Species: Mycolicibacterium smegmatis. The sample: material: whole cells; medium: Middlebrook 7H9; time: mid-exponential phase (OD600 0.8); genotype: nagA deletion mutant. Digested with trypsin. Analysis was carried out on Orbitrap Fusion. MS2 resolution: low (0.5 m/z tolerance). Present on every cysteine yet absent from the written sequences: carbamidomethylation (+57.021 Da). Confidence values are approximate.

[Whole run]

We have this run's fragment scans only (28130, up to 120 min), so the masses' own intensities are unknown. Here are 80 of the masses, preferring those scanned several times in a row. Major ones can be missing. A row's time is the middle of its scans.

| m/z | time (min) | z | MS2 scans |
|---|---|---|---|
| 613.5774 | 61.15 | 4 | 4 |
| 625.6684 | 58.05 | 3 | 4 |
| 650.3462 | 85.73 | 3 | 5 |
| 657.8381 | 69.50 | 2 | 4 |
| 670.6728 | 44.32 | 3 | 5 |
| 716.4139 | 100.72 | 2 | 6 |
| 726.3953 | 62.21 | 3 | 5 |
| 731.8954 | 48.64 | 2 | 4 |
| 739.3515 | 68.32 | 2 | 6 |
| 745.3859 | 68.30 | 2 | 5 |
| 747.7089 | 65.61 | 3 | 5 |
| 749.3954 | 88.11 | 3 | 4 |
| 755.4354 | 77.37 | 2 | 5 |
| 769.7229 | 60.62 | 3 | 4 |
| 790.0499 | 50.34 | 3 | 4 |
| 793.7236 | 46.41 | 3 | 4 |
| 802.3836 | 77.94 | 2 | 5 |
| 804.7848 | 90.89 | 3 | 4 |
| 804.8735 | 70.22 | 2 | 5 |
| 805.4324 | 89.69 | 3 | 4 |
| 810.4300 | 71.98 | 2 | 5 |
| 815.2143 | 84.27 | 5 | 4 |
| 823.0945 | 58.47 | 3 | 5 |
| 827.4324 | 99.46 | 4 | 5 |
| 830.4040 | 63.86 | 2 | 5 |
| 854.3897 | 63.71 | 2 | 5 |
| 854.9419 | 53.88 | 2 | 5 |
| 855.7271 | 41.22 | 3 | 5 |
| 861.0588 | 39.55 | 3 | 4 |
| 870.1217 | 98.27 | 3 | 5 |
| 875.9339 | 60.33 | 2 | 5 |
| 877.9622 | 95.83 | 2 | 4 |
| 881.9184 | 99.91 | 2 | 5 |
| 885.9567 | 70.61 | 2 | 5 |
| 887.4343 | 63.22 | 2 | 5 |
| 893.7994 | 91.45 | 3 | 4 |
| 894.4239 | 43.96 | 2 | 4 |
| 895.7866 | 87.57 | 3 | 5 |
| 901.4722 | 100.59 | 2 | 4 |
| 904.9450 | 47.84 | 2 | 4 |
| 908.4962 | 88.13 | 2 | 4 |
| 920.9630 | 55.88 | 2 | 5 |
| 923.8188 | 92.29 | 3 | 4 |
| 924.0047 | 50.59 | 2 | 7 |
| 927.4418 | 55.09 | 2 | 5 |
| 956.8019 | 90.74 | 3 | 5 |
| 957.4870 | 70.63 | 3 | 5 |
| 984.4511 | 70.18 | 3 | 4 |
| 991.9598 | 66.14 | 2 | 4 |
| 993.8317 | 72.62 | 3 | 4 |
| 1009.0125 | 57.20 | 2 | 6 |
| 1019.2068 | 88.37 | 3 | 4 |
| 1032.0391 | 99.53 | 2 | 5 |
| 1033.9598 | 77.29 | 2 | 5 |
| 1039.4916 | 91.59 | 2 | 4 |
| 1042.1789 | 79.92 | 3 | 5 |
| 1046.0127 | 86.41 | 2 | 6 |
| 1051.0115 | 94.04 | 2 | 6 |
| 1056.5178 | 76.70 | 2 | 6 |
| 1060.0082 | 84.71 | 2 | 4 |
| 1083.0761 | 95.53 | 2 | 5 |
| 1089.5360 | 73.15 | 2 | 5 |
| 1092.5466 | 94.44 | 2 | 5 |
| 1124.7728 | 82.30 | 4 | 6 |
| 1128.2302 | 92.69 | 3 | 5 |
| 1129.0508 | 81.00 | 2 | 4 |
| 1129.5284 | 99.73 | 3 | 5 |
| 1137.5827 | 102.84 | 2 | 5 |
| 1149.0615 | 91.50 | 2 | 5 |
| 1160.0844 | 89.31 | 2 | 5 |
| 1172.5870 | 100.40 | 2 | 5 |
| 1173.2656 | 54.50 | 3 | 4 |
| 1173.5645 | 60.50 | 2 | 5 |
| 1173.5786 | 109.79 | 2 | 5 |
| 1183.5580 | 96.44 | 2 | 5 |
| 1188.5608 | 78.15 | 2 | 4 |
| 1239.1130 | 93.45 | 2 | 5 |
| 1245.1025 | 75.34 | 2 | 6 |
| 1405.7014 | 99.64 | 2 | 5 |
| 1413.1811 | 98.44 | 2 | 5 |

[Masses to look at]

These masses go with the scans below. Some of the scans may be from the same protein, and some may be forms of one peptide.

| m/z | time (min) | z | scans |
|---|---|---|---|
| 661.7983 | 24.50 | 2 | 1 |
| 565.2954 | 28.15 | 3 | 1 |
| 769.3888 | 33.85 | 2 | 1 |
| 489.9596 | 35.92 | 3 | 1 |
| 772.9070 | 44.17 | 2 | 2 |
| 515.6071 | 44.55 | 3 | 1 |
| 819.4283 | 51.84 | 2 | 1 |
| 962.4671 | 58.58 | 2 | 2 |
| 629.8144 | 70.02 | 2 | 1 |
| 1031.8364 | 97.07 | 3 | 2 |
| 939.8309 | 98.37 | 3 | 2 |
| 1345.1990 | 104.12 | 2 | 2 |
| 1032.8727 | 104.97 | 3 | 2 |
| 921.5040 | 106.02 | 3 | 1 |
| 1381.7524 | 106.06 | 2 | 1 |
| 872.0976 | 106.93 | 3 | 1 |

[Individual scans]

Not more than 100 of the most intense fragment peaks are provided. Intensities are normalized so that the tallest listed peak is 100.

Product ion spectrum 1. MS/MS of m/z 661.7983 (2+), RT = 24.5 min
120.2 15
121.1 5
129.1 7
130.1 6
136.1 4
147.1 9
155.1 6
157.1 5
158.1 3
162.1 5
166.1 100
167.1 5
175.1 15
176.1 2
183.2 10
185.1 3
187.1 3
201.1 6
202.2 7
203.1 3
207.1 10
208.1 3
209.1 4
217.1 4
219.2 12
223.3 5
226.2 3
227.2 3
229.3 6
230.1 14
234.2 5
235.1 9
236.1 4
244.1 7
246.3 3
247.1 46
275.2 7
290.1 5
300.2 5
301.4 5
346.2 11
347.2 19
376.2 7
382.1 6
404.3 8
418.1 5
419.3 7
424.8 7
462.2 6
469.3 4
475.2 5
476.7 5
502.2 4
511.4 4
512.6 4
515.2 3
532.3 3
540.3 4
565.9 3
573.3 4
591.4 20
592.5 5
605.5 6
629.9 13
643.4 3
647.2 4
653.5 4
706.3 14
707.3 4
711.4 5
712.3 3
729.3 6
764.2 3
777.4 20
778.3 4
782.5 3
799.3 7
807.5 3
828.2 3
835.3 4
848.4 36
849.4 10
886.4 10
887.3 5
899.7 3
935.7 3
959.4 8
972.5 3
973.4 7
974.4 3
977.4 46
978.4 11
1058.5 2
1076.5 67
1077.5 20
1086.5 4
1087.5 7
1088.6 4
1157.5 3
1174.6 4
Peak labels:
* 175.1 = y1 +R
* 246.3 = y2 +A
* 347.2 = y3 +T
* 462.2 = y4 +D
* 591.4 = y5 +E
* 706.3 = y6 +D
* 777.4 = y7 +A
* 848.4 = y8 +A
* 977.4 = y9 +E
* 1076.5 = y10 +V
* 247.1 = b2 +VM(ox)
* 346.2 = b3 +V
* 475.2 = b4 +E
* 157.1 = y1-H2O
* 573.3 = y5-H2O
* 959.4 = y9-H2O
* 1058.5 = y10-H2O
* 230.1 = b2-NH3
* 219.2 = a2
* 592.5 = y5 isotope
* 707.3 = y6 isotope
* 778.3 = y7 isotope
* 849.4 = y8 isotope
* 978.4 = y9 isotope
Matches:
- VM(ox)VEAADEDTAR (0.99)
Protein: Phosphoglucosamine mutase (glmM, A0QSQ1)

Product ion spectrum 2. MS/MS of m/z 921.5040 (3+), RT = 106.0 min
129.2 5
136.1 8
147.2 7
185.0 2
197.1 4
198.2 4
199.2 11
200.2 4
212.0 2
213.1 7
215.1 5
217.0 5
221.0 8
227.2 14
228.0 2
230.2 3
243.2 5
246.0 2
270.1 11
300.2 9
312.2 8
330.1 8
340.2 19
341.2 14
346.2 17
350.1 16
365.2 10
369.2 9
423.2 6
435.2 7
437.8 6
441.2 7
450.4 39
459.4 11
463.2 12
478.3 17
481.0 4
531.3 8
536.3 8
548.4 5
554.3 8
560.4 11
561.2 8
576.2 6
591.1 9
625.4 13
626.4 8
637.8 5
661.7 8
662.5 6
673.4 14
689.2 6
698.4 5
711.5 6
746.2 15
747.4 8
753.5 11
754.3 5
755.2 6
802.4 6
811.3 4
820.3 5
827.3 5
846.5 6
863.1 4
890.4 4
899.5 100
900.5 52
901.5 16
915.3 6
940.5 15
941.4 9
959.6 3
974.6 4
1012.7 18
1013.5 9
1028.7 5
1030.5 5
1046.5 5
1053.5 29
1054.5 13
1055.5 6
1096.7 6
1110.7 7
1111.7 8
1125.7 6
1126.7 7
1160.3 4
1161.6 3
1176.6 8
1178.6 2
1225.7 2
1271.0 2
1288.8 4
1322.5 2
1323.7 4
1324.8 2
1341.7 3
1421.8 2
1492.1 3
Peak labels:
* 147.2 = y1 +K
* 346.2 = y3 +AQ
* 459.4 = y4 +L
* 230.2 = y4 2+
* 560.4 = y5 +T
* 673.4 = y6 +L
* 802.4 = y7 +E
* 899.5 = y8 +P
* 450.4 = y8 2+
* 1012.7 = y9 +L
* 1125.7 = y10 +L
* 1341.7 = y12 +SE
* 221.0 = b2 +YG
* 350.1 = b3 +E
* 463.2 = b4 +L
* 576.2 = b5 +L
* 940.5 = b9
* 1053.5 = b10 +I
* 1110.7 = b11 +G
* 661.7 = b13 2+ +PD
* 1421.8 = b14 +V
* 711.5 = b14 2+
* 435.2 = a4
* 136.1 = immonium Y
* 900.5 = y8 isotope
* 941.4 = b9 isotope
* 1013.5 = y9 isotope
* 1054.5 = b10 isotope
Matches:
- YGELLGGHLIGPDVSELLPELTLAQK (0.99)
Protein: Dihydrolipoyl dehydrogenase (lpd, I7FX95)

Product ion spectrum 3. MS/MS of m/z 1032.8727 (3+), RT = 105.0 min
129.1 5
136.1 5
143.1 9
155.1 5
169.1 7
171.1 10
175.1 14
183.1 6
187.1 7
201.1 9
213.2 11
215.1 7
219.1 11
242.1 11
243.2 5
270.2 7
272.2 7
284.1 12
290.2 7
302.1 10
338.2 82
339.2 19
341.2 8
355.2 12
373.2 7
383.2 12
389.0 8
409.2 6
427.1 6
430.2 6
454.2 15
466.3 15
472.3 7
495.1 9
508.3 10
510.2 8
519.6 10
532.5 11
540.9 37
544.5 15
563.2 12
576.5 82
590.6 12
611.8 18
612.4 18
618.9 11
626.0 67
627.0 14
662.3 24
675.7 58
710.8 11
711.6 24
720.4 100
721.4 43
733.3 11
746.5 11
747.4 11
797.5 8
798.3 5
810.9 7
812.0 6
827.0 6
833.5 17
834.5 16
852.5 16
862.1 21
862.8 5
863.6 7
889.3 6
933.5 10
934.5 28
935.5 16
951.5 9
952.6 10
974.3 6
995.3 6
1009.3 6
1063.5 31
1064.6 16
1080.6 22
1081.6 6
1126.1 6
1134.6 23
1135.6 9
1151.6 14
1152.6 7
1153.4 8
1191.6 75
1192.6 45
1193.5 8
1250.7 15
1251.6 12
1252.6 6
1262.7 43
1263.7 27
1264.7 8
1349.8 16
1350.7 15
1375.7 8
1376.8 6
Peak labels:
* 175.1 = y1 +R
* 338.2 = y2 +Y
* 510.2 = y4 +GD
* 720.4 = y6 +PL
* 833.5 = y7 +L
* 934.5 = y8 +T
* 1063.5 = y9 +E
* 1134.6 = y10 +A
* 1191.6 = y11 +G
* 1262.7 = y12 +A
* 1375.7 = y13 +I
* 952.6 = y28 3+
* 242.1 = b2 +LQ
* 355.2 = b3 +L
* 662.3 = b6 +AHV
* 733.3 = b7 +A
* 933.5 = b9 +EA
* 1080.6 = b10 +M(ox)
* 540.9 = b10 2+
* 1151.6 = b11 +A
* 576.5 = b11 2+
* 1250.7 = b12 +V
* 626.0 = b12 2+
* 1349.8 = b13 +V
* 675.7 = b13 2+
* 746.5 = b15 2+ +AA
* 810.9 = b16 2+ +E
* 852.5 = b17-H2O 2+
* 136.1 = immonium Y
* 721.4 = y6 isotope
* 935.5 = y8 isotope
* 1064.6 = y9 isotope
* 1081.6 = b10 isotope
* 1135.6 = y10 isotope
* 1152.6 = b11 isotope
* 1192.6 = y11 isotope
* 1251.6 = b12 isotope
* 1263.7 = y12 isotope
* 1350.7 = b13 isotope
* 1376.8 = y13 isotope
Matches:
- LQLAHVAEAM(ox)AVVAAETIAGAETLPLGDYR (0.99)
Protein: Dihydrolipoyl dehydrogenase (lpd, I7FX95)

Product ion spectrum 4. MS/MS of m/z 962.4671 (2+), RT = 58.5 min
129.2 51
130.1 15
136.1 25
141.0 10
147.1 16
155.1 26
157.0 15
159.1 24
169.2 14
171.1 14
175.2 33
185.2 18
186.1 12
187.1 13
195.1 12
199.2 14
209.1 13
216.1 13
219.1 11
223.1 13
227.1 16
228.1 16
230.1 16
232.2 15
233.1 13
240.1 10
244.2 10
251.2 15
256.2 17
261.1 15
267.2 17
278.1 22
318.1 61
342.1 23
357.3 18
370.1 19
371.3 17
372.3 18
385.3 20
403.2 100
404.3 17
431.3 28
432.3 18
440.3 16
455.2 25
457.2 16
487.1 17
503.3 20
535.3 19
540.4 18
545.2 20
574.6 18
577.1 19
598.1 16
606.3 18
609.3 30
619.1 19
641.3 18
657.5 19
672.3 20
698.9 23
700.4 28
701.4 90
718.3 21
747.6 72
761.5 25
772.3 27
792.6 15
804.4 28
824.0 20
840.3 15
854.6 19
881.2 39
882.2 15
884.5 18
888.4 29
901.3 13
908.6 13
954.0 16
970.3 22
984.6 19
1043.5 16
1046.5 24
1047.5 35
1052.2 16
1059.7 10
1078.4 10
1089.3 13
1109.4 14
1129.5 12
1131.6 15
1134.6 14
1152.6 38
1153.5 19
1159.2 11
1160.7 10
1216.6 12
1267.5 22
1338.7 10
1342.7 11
Peak labels:
* 147.1 = y1 +K
* 278.1 = y2 +M
* 535.3 = y4 +EQ
* 606.3 = y5 +A
* 984.6 = y9
* 1152.6 = y11 +PA
* 1267.5 = y12 +D
* 698.9 = y13 2+ +E
* 747.6 = y14 2+ +P
* 881.2 = y17 2+ +PGL
* 261.1 = b2 +YP
* 318.1 = b3 +G
* 431.3 = b4 +L
* 772.3 = b7 +PED
* 129.2 = y1-H2O
* 1134.6 = y11-H2O
* 403.2 = a4
* 1153.5 = y11 isotope
Matches:
- YPGLPEDPAHAVAAEQMK (0.99)
Protein: Cys/Met metabolism pyridoxal-phosphate-dependent enzyme (MSMEI_2334, I7FZX1)

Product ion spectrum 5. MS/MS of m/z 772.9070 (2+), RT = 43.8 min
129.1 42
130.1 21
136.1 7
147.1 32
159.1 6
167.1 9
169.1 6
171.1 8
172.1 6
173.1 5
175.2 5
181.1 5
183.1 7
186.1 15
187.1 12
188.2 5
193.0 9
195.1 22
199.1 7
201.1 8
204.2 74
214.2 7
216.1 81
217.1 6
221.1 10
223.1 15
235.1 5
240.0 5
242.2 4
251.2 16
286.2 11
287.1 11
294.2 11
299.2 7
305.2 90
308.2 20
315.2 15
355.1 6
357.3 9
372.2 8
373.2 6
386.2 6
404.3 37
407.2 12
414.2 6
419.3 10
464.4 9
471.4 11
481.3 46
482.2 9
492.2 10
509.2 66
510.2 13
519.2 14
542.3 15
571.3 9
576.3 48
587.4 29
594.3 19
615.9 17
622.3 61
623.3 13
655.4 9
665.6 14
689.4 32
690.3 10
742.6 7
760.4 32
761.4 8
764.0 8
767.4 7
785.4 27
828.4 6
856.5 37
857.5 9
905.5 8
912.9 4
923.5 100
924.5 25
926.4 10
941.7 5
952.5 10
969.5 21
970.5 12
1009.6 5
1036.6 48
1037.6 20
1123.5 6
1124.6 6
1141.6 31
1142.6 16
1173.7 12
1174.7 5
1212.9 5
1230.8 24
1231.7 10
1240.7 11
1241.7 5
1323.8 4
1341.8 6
Peak labels:
* 147.1 = y1 +K
* 204.2 = y2 +G
* 305.2 = y3 +T
* 404.3 = y4 +V
* 519.2 = y5 +D
* 576.3 = y6 +G
* 689.4 = y7 +I
* 760.4 = y8 +A
* 923.5 = y9 +Y
* 1036.6 = y10 +I
* 1173.7 = y11 +H
* 587.4 = y11 2+
* 1230.8 = y12 +G
* 615.9 = y12 2+
* 665.6 = y13 2+ +V
* 216.1 = b2 +TN
* 315.2 = b3 +V
* 372.2 = b4 +G
* 509.2 = b5 +H
* 622.3 = b6 +I
* 785.4 = b7 +Y
* 856.5 = b8 +A
* 969.5 = b9 +I
* 1141.6 = b11 +GD
* 571.3 = b11 2+
* 1240.7 = b12 +V
* 1341.8 = b13 +T
* 129.1 = y1-H2O
* 186.1 = y2-H2O
* 386.2 = y4-H2O
* 905.5 = y9-H2O
* 199.1 = b2-NH3
* 355.1 = b4-NH3
* 492.2 = b5-NH3
* 767.4 = b7-H2O
* 952.5 = b9-NH3
* 1009.6 = b10-NH3
* 1123.5 = b11-H2O
* 1323.8 = b13-H2O
* 481.3 = a5
* 594.3 = a6
* 828.4 = a8
* 287.1 = a3 or y3-H2O
* 764.0 = precursor-H2O 2+
* 136.1 = immonium Y
* 510.2 = b5 isotope
* 623.3 = b6 isotope
* 690.3 = y7 isotope
* 761.4 = y8 isotope
* 857.5 = b8 isotope
* 924.5 = y9 isotope
* 970.5 = b9 isotope
* 1037.6 = y10 isotope
* 1142.6 = b11 isotope
* 1174.7 = y11 isotope
* 1231.7 = y12 isotope
* 1241.7 = b12 isotope
Matches:
- TNVGHIYAIGDVTGK (0.99)
Protein: Dihydrolipoyl dehydrogenase (lpd, I7FX95)

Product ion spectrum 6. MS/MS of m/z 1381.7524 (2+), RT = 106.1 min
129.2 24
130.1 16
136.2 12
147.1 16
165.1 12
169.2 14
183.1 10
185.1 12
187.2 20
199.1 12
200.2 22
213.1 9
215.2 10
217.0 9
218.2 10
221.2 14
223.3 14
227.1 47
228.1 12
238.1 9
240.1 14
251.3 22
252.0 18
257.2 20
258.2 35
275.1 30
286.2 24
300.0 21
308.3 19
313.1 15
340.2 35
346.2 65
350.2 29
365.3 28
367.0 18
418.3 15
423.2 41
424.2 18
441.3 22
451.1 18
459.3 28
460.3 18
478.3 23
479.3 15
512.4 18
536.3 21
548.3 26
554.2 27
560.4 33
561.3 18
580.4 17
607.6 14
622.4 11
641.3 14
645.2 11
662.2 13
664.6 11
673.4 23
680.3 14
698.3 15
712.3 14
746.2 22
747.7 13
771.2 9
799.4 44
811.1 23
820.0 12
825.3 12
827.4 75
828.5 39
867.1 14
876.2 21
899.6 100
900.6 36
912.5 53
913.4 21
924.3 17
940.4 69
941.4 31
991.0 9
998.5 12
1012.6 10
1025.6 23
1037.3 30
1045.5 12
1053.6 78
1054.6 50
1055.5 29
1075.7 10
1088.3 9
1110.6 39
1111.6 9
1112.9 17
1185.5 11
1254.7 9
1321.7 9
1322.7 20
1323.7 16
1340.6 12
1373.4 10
Same neutral mass as scan 2, in a different charge state and at about the same time. Recurring here: that scan's b11, y1, y3, y4, y5, y6, y8 and y9.
Peak labels:
* 147.1 = y1 +K
* 275.1 = y2 +Q
* 346.2 = y3 +A
* 459.3 = y4 +L
* 560.4 = y5 +T
* 673.4 = y6 +L
* 899.6 = y8 +PE
* 1012.6 = y9 +L
* 1254.7 = y11 +EL
* 1037.3 = y19 2+
* 221.2 = b2 +YG
* 350.2 = b3 +E
* 827.4 = b8
* 940.4 = b9 +L
* 1053.6 = b10 +I
* 1110.6 = b11 +G
* 1322.7 = b13 +PD
* 258.2 = y2-NH3
* 441.3 = y4-H2O
* 548.3 = a5
* 799.4 = a8
* 1025.6 = a10
* 828.5 = b8 isotope
* 900.6 = y8 isotope
* 941.4 = b9 isotope
* 1054.6 = b10 isotope
* 1111.6 = b11 isotope
Matches:
- YGELLGGHLIGPDVSELLPELTLAQK (0.99)
Protein: Dihydrolipoyl dehydrogenase (lpd, I7FX95)

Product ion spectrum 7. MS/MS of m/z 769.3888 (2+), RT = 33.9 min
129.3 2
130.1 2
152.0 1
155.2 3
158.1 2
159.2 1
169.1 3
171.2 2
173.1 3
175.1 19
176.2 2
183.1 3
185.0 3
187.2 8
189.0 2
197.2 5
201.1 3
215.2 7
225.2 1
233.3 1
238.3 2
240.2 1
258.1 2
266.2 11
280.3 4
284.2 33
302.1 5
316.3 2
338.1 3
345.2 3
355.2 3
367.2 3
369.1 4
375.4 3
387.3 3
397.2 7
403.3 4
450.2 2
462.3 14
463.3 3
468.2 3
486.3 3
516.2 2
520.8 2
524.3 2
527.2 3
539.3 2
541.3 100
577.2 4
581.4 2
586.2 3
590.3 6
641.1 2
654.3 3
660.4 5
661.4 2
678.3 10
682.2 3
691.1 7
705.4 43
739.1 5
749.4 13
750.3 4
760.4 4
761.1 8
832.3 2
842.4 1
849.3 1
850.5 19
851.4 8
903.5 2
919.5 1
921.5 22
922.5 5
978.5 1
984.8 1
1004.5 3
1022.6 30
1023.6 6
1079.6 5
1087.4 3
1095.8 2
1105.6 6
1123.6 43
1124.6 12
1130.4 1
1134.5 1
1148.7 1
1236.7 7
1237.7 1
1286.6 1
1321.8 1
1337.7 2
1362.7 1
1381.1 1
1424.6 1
Peak labels:
* 175.1 = y1 +R
* 462.3 = y4 +SAE
* 577.2 = y5 +D
* 678.3 = y6 +T
* 749.4 = y7 +A
* 850.5 = y8 +T
* 921.5 = y9 +A
* 1022.6 = y10 +T
* 1123.6 = y11 +T
* 1236.7 = y12 +I
* 1337.7 = y13 +T
* 201.1 = b2 +LS
* 302.1 = b3 +T
* 516.2 = b5 +IT
* 903.5 = y9-H2O
* 1004.5 = y10-H2O
* 1105.6 = y11-H2O
* 183.1 = b2-H2O
* 284.2 = b3-H2O
* 397.2 = b4-H2O
* 173.1 = a2
* 387.3 = a4
* 463.3 = y4 isotope
* 750.3 = y7 isotope
* 851.4 = y8 isotope
* 922.5 = y9 isotope
* 1023.6 = y10 isotope
* 1124.6 = y11 isotope
* 1237.7 = y12 isotope
Matches:
- LSTITTATATDSAER (0.99)
Protein: Phosphoglucosamine mutase (glmM, A0QSQ1)

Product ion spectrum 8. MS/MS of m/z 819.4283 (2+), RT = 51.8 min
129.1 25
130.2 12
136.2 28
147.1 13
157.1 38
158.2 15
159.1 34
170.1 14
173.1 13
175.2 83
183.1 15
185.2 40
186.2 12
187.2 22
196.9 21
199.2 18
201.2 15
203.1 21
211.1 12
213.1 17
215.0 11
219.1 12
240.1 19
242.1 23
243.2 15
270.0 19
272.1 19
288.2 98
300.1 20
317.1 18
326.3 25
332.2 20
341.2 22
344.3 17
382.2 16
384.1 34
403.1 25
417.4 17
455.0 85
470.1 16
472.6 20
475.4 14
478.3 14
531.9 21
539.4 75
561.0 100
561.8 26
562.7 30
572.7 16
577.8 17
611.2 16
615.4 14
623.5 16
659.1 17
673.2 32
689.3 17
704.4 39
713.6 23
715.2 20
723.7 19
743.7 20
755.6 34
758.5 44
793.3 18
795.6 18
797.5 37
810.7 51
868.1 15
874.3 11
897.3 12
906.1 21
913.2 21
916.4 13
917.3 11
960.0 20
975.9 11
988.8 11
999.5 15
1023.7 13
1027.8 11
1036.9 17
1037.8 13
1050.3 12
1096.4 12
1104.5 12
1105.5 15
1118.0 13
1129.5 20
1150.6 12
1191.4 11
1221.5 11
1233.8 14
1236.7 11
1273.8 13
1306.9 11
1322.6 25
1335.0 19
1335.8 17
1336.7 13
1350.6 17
Peak labels:
* 288.2 = y2 +LR
* 417.4 = y3 +E
* 758.5 = y6 +VLE
* 539.4 = y8 2+ +RY
* 203.1 = b2 +TT
* 1221.5 = b11
* 1350.6 = b12 +E
* 157.1 = y1-H2O
* 185.2 = b2-H2O
* 272.1 = b3-H2O
* 175.2 = y1 or a2
* 810.7 = precursor-H2O 2+
* 136.2 = immonium Y
Matches:
- TTSVGDRYVLEELR (0.98)
Protein: Phosphoglucosamine mutase (glmM, A0QSQ1)

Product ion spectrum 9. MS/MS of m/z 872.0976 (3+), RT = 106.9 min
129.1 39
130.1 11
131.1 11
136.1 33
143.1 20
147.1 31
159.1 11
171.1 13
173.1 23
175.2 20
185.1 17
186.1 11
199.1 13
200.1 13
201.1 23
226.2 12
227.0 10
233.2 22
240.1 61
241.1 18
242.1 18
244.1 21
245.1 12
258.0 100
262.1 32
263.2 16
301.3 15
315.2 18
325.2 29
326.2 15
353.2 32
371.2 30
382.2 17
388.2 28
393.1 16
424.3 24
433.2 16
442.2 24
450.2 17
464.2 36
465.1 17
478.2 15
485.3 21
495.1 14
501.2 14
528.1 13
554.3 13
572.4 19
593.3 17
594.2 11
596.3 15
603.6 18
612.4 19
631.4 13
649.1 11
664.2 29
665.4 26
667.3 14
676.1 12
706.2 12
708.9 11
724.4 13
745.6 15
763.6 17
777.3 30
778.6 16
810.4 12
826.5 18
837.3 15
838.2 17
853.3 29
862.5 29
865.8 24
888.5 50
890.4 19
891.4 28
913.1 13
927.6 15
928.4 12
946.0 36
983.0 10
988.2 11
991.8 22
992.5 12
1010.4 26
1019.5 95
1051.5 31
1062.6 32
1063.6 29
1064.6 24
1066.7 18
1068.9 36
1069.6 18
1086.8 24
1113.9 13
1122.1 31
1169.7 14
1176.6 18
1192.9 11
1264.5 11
Peak labels:
* 175.2 = y1 +R
* 388.2 = y3 +GR
* 763.6 = y6 +LFD
* 838.2 = y15 2+
* 888.5 = y16 2+ +T
* 946.0 = y17 2+ +D
* 1019.5 = y18 2+ +F
* 1068.9 = y19 2+ +V
* 143.1 = b2 +AA
* 315.2 = b4 +GD
* 478.2 = b5 +Y
* 724.4 = b7 +VF
* 983.0 = b19 2+
* 485.3 = y4-H2O
* 1051.5 = b10-H2O
* 136.1 = immonium Y
Matches:
- AAGDYVFDTETGPVSLLDLFDGRR (0.99)
Protein: CalU12 protein (MSMEG_4966, A0R229)

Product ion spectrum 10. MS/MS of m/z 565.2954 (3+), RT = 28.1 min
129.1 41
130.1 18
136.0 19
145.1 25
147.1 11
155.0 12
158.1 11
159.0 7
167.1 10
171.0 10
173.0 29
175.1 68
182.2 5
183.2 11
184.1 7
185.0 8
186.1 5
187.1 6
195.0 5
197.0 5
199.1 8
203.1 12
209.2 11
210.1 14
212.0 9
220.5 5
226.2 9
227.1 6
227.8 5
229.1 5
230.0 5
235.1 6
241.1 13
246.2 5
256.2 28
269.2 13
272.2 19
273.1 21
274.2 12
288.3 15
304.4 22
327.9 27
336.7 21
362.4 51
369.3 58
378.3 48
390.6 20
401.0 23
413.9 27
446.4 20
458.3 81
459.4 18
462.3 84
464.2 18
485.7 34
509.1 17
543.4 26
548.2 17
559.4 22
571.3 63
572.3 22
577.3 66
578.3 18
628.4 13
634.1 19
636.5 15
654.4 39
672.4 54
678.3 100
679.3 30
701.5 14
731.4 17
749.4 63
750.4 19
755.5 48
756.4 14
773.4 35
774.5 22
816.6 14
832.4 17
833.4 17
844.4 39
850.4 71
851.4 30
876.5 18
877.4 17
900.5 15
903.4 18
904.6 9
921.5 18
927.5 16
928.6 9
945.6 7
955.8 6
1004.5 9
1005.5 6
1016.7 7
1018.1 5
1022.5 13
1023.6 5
Compared with scan 7, the neutral mass is about 156.10 Da heavier. The peaks in common include scan 7's y1, y4, y5, y6, y7, y8, y9 and y10. Moved by the same mass: that scan's b3 to 458.3 (b4 here), b5 to 672.4 (b6 here).
Peak labels:
* 175.1 = y1 +R
* 462.3 = y4 +SAE
* 577.3 = y5 +D
* 678.3 = y6 +T
* 749.4 = y7 +A
* 850.4 = y8 +T
* 921.5 = y9 +A
* 1022.5 = y10 +T
* 458.3 = b4
* 571.3 = b5 +I
* 672.4 = b6 +T
* 336.7 = b6 2+
* 773.4 = b7 +T
* 844.4 = b8 +A
* 945.6 = b9 +T
* 1016.7 = b10 +A
* 158.1 = y1-NH3
* 731.4 = y7-H2O
* 654.4 = b6-H2O
* 755.5 = b7-H2O
* 927.5 = b9-H2O
* 129.1 = a1
* 543.4 = a5
* 459.4 = b4 isotope
* 572.3 = b5 isotope
* 578.3 = y5 isotope
* 679.3 = y6 isotope
* 750.4 = y7 isotope
* 756.4 = b7-H2O isotope
* 774.5 = b7 isotope
* 851.4 = y8 isotope
* 928.6 = b9-H2O isotope
* 1023.6 = y10 isotope
Matches:
- RLSTITTATATDSAER (0.99)
Protein: Phosphoglucosamine mutase (glmM, A0QSQ1)

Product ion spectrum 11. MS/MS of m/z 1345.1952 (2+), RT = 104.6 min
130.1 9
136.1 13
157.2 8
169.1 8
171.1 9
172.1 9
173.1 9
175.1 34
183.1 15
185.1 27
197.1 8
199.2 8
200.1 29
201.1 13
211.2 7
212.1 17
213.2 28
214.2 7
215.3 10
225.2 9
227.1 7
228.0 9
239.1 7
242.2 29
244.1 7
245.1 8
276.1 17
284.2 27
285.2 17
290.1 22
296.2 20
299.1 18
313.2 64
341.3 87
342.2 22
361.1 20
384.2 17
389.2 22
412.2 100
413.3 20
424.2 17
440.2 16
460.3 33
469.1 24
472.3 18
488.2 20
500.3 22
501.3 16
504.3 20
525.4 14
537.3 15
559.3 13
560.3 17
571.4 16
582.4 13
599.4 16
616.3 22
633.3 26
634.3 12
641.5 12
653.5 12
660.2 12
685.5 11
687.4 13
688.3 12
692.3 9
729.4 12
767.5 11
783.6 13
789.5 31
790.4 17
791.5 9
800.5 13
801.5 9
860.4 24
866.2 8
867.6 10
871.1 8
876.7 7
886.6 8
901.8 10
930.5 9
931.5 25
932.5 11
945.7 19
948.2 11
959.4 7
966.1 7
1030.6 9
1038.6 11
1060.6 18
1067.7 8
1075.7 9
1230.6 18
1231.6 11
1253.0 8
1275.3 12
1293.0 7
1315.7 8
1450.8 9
Peak labels:
* 175.1 = y1 +R
* 290.1 = y2 +D
* 504.3 = y4 +LT
* 633.3 = y5 +E
* 789.5 = y7 +GV
* 860.4 = y8 +A
* 931.5 = y9 +A
* 1060.6 = y10 +E
* 1230.6 = y12 +GL
* 1450.8 = y14 +GY
* 945.7 = y18 2+
* 213.2 = b2 +VL
* 341.3 = b3 +Q
* 412.2 = b4 +A
* 525.4 = b5 +I
* 582.4 = b6 +G
* 729.4 = b7 +F
* 800.5 = b8 +A
* 616.3 = y5-NH3
* 185.1 = a2
* 313.2 = a3
* 384.2 = a4
* 136.1 = immonium Y
* 413.3 = b4 isotope
* 634.3 = y5 isotope
* 932.5 = y9 isotope
* 1231.6 = y12 isotope
Matches:
- VLQAIGFAPNVEGYGLEAAGVELTDR (0.99)
Protein: Dihydrolipoyl dehydrogenase (lpd, I7FX95)

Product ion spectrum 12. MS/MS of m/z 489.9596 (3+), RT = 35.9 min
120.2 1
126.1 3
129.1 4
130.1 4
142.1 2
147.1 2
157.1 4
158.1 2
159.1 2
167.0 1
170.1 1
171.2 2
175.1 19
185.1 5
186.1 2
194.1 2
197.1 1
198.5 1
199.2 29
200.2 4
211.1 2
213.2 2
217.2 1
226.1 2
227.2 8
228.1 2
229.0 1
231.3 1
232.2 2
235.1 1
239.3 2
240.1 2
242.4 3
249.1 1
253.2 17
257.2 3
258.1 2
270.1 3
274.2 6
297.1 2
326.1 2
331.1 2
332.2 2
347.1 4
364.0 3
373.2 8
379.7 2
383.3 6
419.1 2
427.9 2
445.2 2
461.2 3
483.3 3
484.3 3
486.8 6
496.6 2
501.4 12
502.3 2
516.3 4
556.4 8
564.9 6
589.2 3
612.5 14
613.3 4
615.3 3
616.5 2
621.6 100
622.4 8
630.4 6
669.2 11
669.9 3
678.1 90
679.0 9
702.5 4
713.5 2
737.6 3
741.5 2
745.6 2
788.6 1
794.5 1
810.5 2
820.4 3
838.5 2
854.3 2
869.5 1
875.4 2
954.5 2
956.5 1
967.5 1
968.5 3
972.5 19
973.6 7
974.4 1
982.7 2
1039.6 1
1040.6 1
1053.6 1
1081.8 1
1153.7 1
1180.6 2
Peak labels:
* 175.1 = y1 +R
* 274.2 = y2 +V
* 373.2 = y3 +V
* 501.4 = y4 +Q
* 630.4 = y5 +E
* 972.5 = y9
* 486.8 = y9 2+
* 564.9 = y10 2+ +R
* 621.6 = y11 2+ +L
* 678.1 = y12 2+ +L
* 227.2 = b2 +IL
* 737.6 = b7
* 157.1 = y1-H2O
* 257.2 = y2-NH3
* 483.3 = y4-H2O
* 713.5 = y6-H2O
* 954.5 = y9-H2O
* 612.5 = y11-H2O 2+
* 669.2 = y12-H2O 2+
* 199.2 = a2
* 502.3 = y4 isotope
* 973.6 = y9 isotope
Matches:
- ILLRPSGTEQVVR (0.99)
Protein: Phosphoglucosamine mutase (glmM, A0QSQ1)

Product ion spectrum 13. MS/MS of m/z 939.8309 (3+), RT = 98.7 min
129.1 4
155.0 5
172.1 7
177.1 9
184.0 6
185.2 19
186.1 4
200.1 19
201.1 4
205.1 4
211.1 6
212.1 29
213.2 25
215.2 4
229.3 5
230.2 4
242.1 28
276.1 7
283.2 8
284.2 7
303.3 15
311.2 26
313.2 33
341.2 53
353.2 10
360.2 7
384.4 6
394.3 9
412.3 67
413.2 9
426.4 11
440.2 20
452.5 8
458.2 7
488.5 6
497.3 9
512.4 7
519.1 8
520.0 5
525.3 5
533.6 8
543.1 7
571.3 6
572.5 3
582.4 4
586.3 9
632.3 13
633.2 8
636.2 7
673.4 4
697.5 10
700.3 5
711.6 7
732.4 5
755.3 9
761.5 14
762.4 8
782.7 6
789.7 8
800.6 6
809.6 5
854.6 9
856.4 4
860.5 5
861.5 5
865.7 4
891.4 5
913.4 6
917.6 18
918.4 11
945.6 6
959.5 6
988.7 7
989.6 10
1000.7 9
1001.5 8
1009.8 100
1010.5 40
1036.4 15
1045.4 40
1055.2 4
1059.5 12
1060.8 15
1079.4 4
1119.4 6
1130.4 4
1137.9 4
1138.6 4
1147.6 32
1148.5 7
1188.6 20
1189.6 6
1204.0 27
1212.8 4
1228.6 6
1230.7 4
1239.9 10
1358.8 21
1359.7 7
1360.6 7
Relative to scan 11, this peptide measures about 128.10 Da heavier. Recurring here: scan 11's b3, b4, b5, b6 and b8. Shifted by that mass: scan 11's y1 to 303.3 (y2 here), y4 to 632.3 (y5 here), y5 to 761.5 (y6 here), y7 to 917.6 (y8 here), y8 to 988.7 (y9 here).
Peak labels:
* 303.3 = y2 +RK
* 632.3 = y5 +LTD
* 761.5 = y6 +E
* 860.5 = y7 +V
* 917.6 = y8 +G
* 988.7 = y9 +A
* 1059.5 = y10 +A
* 1188.6 = y11 +E
* 1358.8 = y13 +GL
* 854.6 = y16 2+ +EGY
* 1009.8 = y19 2+ +PNV
* 1045.4 = y20 2+ +A
* 1147.6 = y22 2+ +GF
* 1204.0 = y23 2+ +I
* 341.2 = b3 +VLQ
* 412.3 = b4 +A
* 525.3 = b5 +I
* 582.4 = b6 +G
* 800.6 = b8 +FA
* 1000.7 = y19-H2O 2+
* 394.3 = b4-H2O
* 185.2 = a2
* 313.2 = a3
* 413.2 = b4 isotope
* 762.4 = y6 isotope
* 918.4 = y8 isotope
* 1189.6 = y11 isotope
Matches:
- VLQAIGFAPNVEGYGLEAAGVELTDRK (0.99)
Protein: Dihydrolipoyl dehydrogenase (lpd, I7FX95)

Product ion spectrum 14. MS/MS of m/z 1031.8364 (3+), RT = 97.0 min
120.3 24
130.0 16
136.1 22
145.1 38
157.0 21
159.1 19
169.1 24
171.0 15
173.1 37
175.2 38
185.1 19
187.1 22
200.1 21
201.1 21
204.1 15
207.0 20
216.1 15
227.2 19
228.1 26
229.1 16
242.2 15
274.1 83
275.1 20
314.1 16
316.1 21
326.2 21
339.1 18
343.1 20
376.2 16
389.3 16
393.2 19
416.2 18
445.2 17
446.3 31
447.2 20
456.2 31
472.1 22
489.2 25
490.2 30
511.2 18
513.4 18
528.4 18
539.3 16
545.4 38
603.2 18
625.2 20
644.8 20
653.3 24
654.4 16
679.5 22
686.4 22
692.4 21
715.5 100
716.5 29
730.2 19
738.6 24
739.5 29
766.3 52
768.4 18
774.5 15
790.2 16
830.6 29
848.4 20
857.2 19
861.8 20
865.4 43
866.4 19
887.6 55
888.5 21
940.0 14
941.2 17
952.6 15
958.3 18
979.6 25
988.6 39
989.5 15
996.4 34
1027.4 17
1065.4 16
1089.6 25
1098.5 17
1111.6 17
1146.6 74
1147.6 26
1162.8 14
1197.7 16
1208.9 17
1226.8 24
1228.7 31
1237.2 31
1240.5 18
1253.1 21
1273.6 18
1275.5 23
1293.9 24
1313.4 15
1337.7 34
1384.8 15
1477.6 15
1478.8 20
Peak labels:
* 175.2 = y1 +R
* 173.1 = y3 2+ +GL
* 446.3 = y4 +T
* 545.4 = y5 +V
* 715.5 = y7 +GI
* 830.6 = y8 +D
* 887.6 = y9 +G
* 988.6 = y10 +T
* 1089.6 = y11 +T
* 1146.6 = y12 +G
* 739.5 = y15 2+ +PSF
* 979.6 = y19 2+
* 1208.9 = y24 2+
* 1237.2 = y25 2+ +G
* 1293.9 = y26 2+ +L
* 1337.7 = y27 2+ +S
* 145.1 = b2 +SG
* 274.1 = b3 +E
* 1273.6 = b13
* 848.4 = b17-H2O 2+
* 393.2 = a4
* 716.5 = y7 isotope
* 888.5 = y9 isotope
* 989.5 = y10 isotope
* 1147.6 = y12 isotope
Matches:
- SGEFSLGGEQSGHIVMPSFGTTGDGIVTGLR (0.99)
Protein: Phosphoglucosamine mutase (glmM, A0QSQ1)

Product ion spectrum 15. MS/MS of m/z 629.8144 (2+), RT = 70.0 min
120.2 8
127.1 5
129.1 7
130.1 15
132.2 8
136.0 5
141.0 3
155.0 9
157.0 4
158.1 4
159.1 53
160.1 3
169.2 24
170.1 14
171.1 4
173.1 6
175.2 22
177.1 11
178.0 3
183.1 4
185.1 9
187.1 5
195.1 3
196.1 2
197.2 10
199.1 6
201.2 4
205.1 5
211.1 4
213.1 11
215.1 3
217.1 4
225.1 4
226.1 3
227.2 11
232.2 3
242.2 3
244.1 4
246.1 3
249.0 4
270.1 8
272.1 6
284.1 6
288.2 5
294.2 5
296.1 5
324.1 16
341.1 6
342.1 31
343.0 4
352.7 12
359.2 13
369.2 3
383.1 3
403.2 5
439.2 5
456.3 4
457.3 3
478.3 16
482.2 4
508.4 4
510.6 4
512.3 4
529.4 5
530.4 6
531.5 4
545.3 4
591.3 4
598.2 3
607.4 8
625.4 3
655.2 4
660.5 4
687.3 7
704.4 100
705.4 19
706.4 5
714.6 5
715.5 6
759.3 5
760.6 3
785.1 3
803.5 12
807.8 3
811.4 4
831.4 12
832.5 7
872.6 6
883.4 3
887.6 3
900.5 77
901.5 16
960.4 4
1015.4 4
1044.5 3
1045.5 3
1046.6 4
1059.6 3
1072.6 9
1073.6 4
Peak labels:
* 175.2 = y1 +R
* 478.3 = y4 +GFV
* 607.4 = y5 +E
* 704.4 = y6 +P
* 352.7 = y6 2+
* 803.5 = y7 +V
* 900.5 = y8 +P
* 1072.6 = y10 +GD
* 244.1 = b2 +WG
* 359.2 = b3 +D
* 456.3 = b4 +P
* 341.1 = b3-H2O
* 120.2 = immonium F
* 705.4 = y6 isotope
* 901.5 = y8 isotope
* 1073.6 = y10 isotope
Matches:
- WGDPVPEGFVR (0.99)
Protein: Cys/Met metabolism pyridoxal-phosphate-dependent enzyme (MSMEI_2334, I7FZX1)

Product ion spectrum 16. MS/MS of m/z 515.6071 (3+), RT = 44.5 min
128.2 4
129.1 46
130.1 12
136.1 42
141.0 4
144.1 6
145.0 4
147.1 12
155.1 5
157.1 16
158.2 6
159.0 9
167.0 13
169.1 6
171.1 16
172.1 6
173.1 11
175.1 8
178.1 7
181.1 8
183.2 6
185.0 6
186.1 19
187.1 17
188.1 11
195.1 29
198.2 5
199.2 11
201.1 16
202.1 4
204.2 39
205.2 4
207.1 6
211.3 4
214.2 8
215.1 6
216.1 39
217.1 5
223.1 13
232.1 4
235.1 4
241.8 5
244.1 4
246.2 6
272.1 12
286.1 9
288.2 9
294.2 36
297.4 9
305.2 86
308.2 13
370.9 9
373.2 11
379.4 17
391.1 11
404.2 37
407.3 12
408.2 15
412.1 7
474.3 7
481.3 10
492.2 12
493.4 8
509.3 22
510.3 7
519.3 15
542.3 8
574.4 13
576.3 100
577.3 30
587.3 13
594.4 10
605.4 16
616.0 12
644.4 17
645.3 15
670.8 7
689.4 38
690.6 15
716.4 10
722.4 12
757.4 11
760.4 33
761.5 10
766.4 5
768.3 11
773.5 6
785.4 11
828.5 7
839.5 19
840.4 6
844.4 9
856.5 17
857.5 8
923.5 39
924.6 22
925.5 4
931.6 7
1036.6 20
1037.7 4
The same neutral mass as scan 5, in a different charge state. Shared peaks include that scan's y5, y6, y7, y8, y9, y10, y11 2+ and y12 2+.
Peak labels:
* 147.1 = y1 +K
* 204.2 = y2 +G
* 305.2 = y3 +T
* 404.2 = y4 +V
* 519.3 = y5 +D
* 576.3 = y6 +G
* 689.4 = y7 +I
* 760.4 = y8 +A
* 923.5 = y9 +Y
* 1036.6 = y10 +I
* 587.3 = y11 2+ +H
* 616.0 = y12 2+ +G
* 722.4 = y14 2+ +NV
* 216.1 = b2 +TN
* 509.3 = b5 +VGH
* 785.4 = b7 +IY
* 856.5 = b8 +A
* 129.1 = y1-H2O
* 288.2 = y3-NH3
* 198.2 = b2-H2O
* 492.2 = b5-NH3
* 605.4 = b6-NH3
* 481.3 = a5
* 594.4 = a6
* 136.1 = immonium Y
* 510.3 = b5 isotope
* 577.3 = y6 isotope
* 761.5 = y8 isotope
* 857.5 = b8 isotope
* 924.6 = y9 isotope
* 1037.7 = y10 isotope
Matches:
- TNVGHIYAIGDVTGK (0.99)
Protein: Dihydrolipoyl dehydrogenase (lpd, I7FX95)

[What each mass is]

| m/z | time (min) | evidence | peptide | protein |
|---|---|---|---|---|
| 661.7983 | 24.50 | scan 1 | VM(ox)VEAADEDTAR | glmM |
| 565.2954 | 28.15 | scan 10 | RLSTITTATATDSAER | glmM |
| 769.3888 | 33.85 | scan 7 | LSTITTATATDSAER | glmM |
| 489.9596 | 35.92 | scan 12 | ILLRPSGTEQVVR | glmM |
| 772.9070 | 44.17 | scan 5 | TNVGHIYAIGDVTGK | lpd |
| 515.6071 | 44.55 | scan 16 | TNVGHIYAIGDVTGK | lpd |
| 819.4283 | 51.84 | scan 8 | TTSVGDRYVLEELR | glmM |
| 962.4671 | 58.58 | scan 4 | YPGLPEDPAHAVAAEQMK | Cys/Met metabolism pyridoxal-phosphate-dependent enzyme (I7FZX1) |
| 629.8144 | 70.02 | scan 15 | WGDPVPEGFVR | Cys/Met metabolism pyridoxal-phosphate-dependent enzyme (I7FZX1) |
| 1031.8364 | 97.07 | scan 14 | SGEFSLGGEQSGHIVMPSFGTTGDGIVTGLR | glmM |
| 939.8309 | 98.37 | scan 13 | VLQAIGFAPNVEGYGLEAAGVELTDRK | lpd |
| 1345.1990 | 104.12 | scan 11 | VLQAIGFAPNVEGYGLEAAGVELTDR | lpd |
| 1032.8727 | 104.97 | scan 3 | LQLAHVAEAM(ox)AVVAAETIAGAETLPLGDYR | lpd |
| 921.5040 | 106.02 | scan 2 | YGELLGGHLIGPDVSELLPELTLAQK | lpd |
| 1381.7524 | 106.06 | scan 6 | YGELLGGHLIGPDVSELLPELTLAQK | lpd |
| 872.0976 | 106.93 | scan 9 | AAGDYVFDTETGPVSLLDLFDGRR | CalU12 protein (A0R229) |

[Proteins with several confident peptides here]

- Scans 1, 7, 8, 10, 12 and 14: 6 peptides of Phosphoglucosamine mutase (glmM, A0QSQ1). These scans cover residues 33-48, 311-355 and 415-439 of its 453 residues.
- Scans 2, 3, 5, 6, 11, 13 and 16: 5 peptides of Dihydrolipoyl dehydrogenase (lpd, I7FX95). These scans cover residues 263-289, 299-343 and 403-428 of its 464 residues.
- Scans 4 and 15: 2 peptides of Cys/Met metabolism pyridoxal-phosphate-dependent enzyme (MSMEI_2334, I7FZX1). These scans cover residues 275-292 and 337-347 of its 369 residues.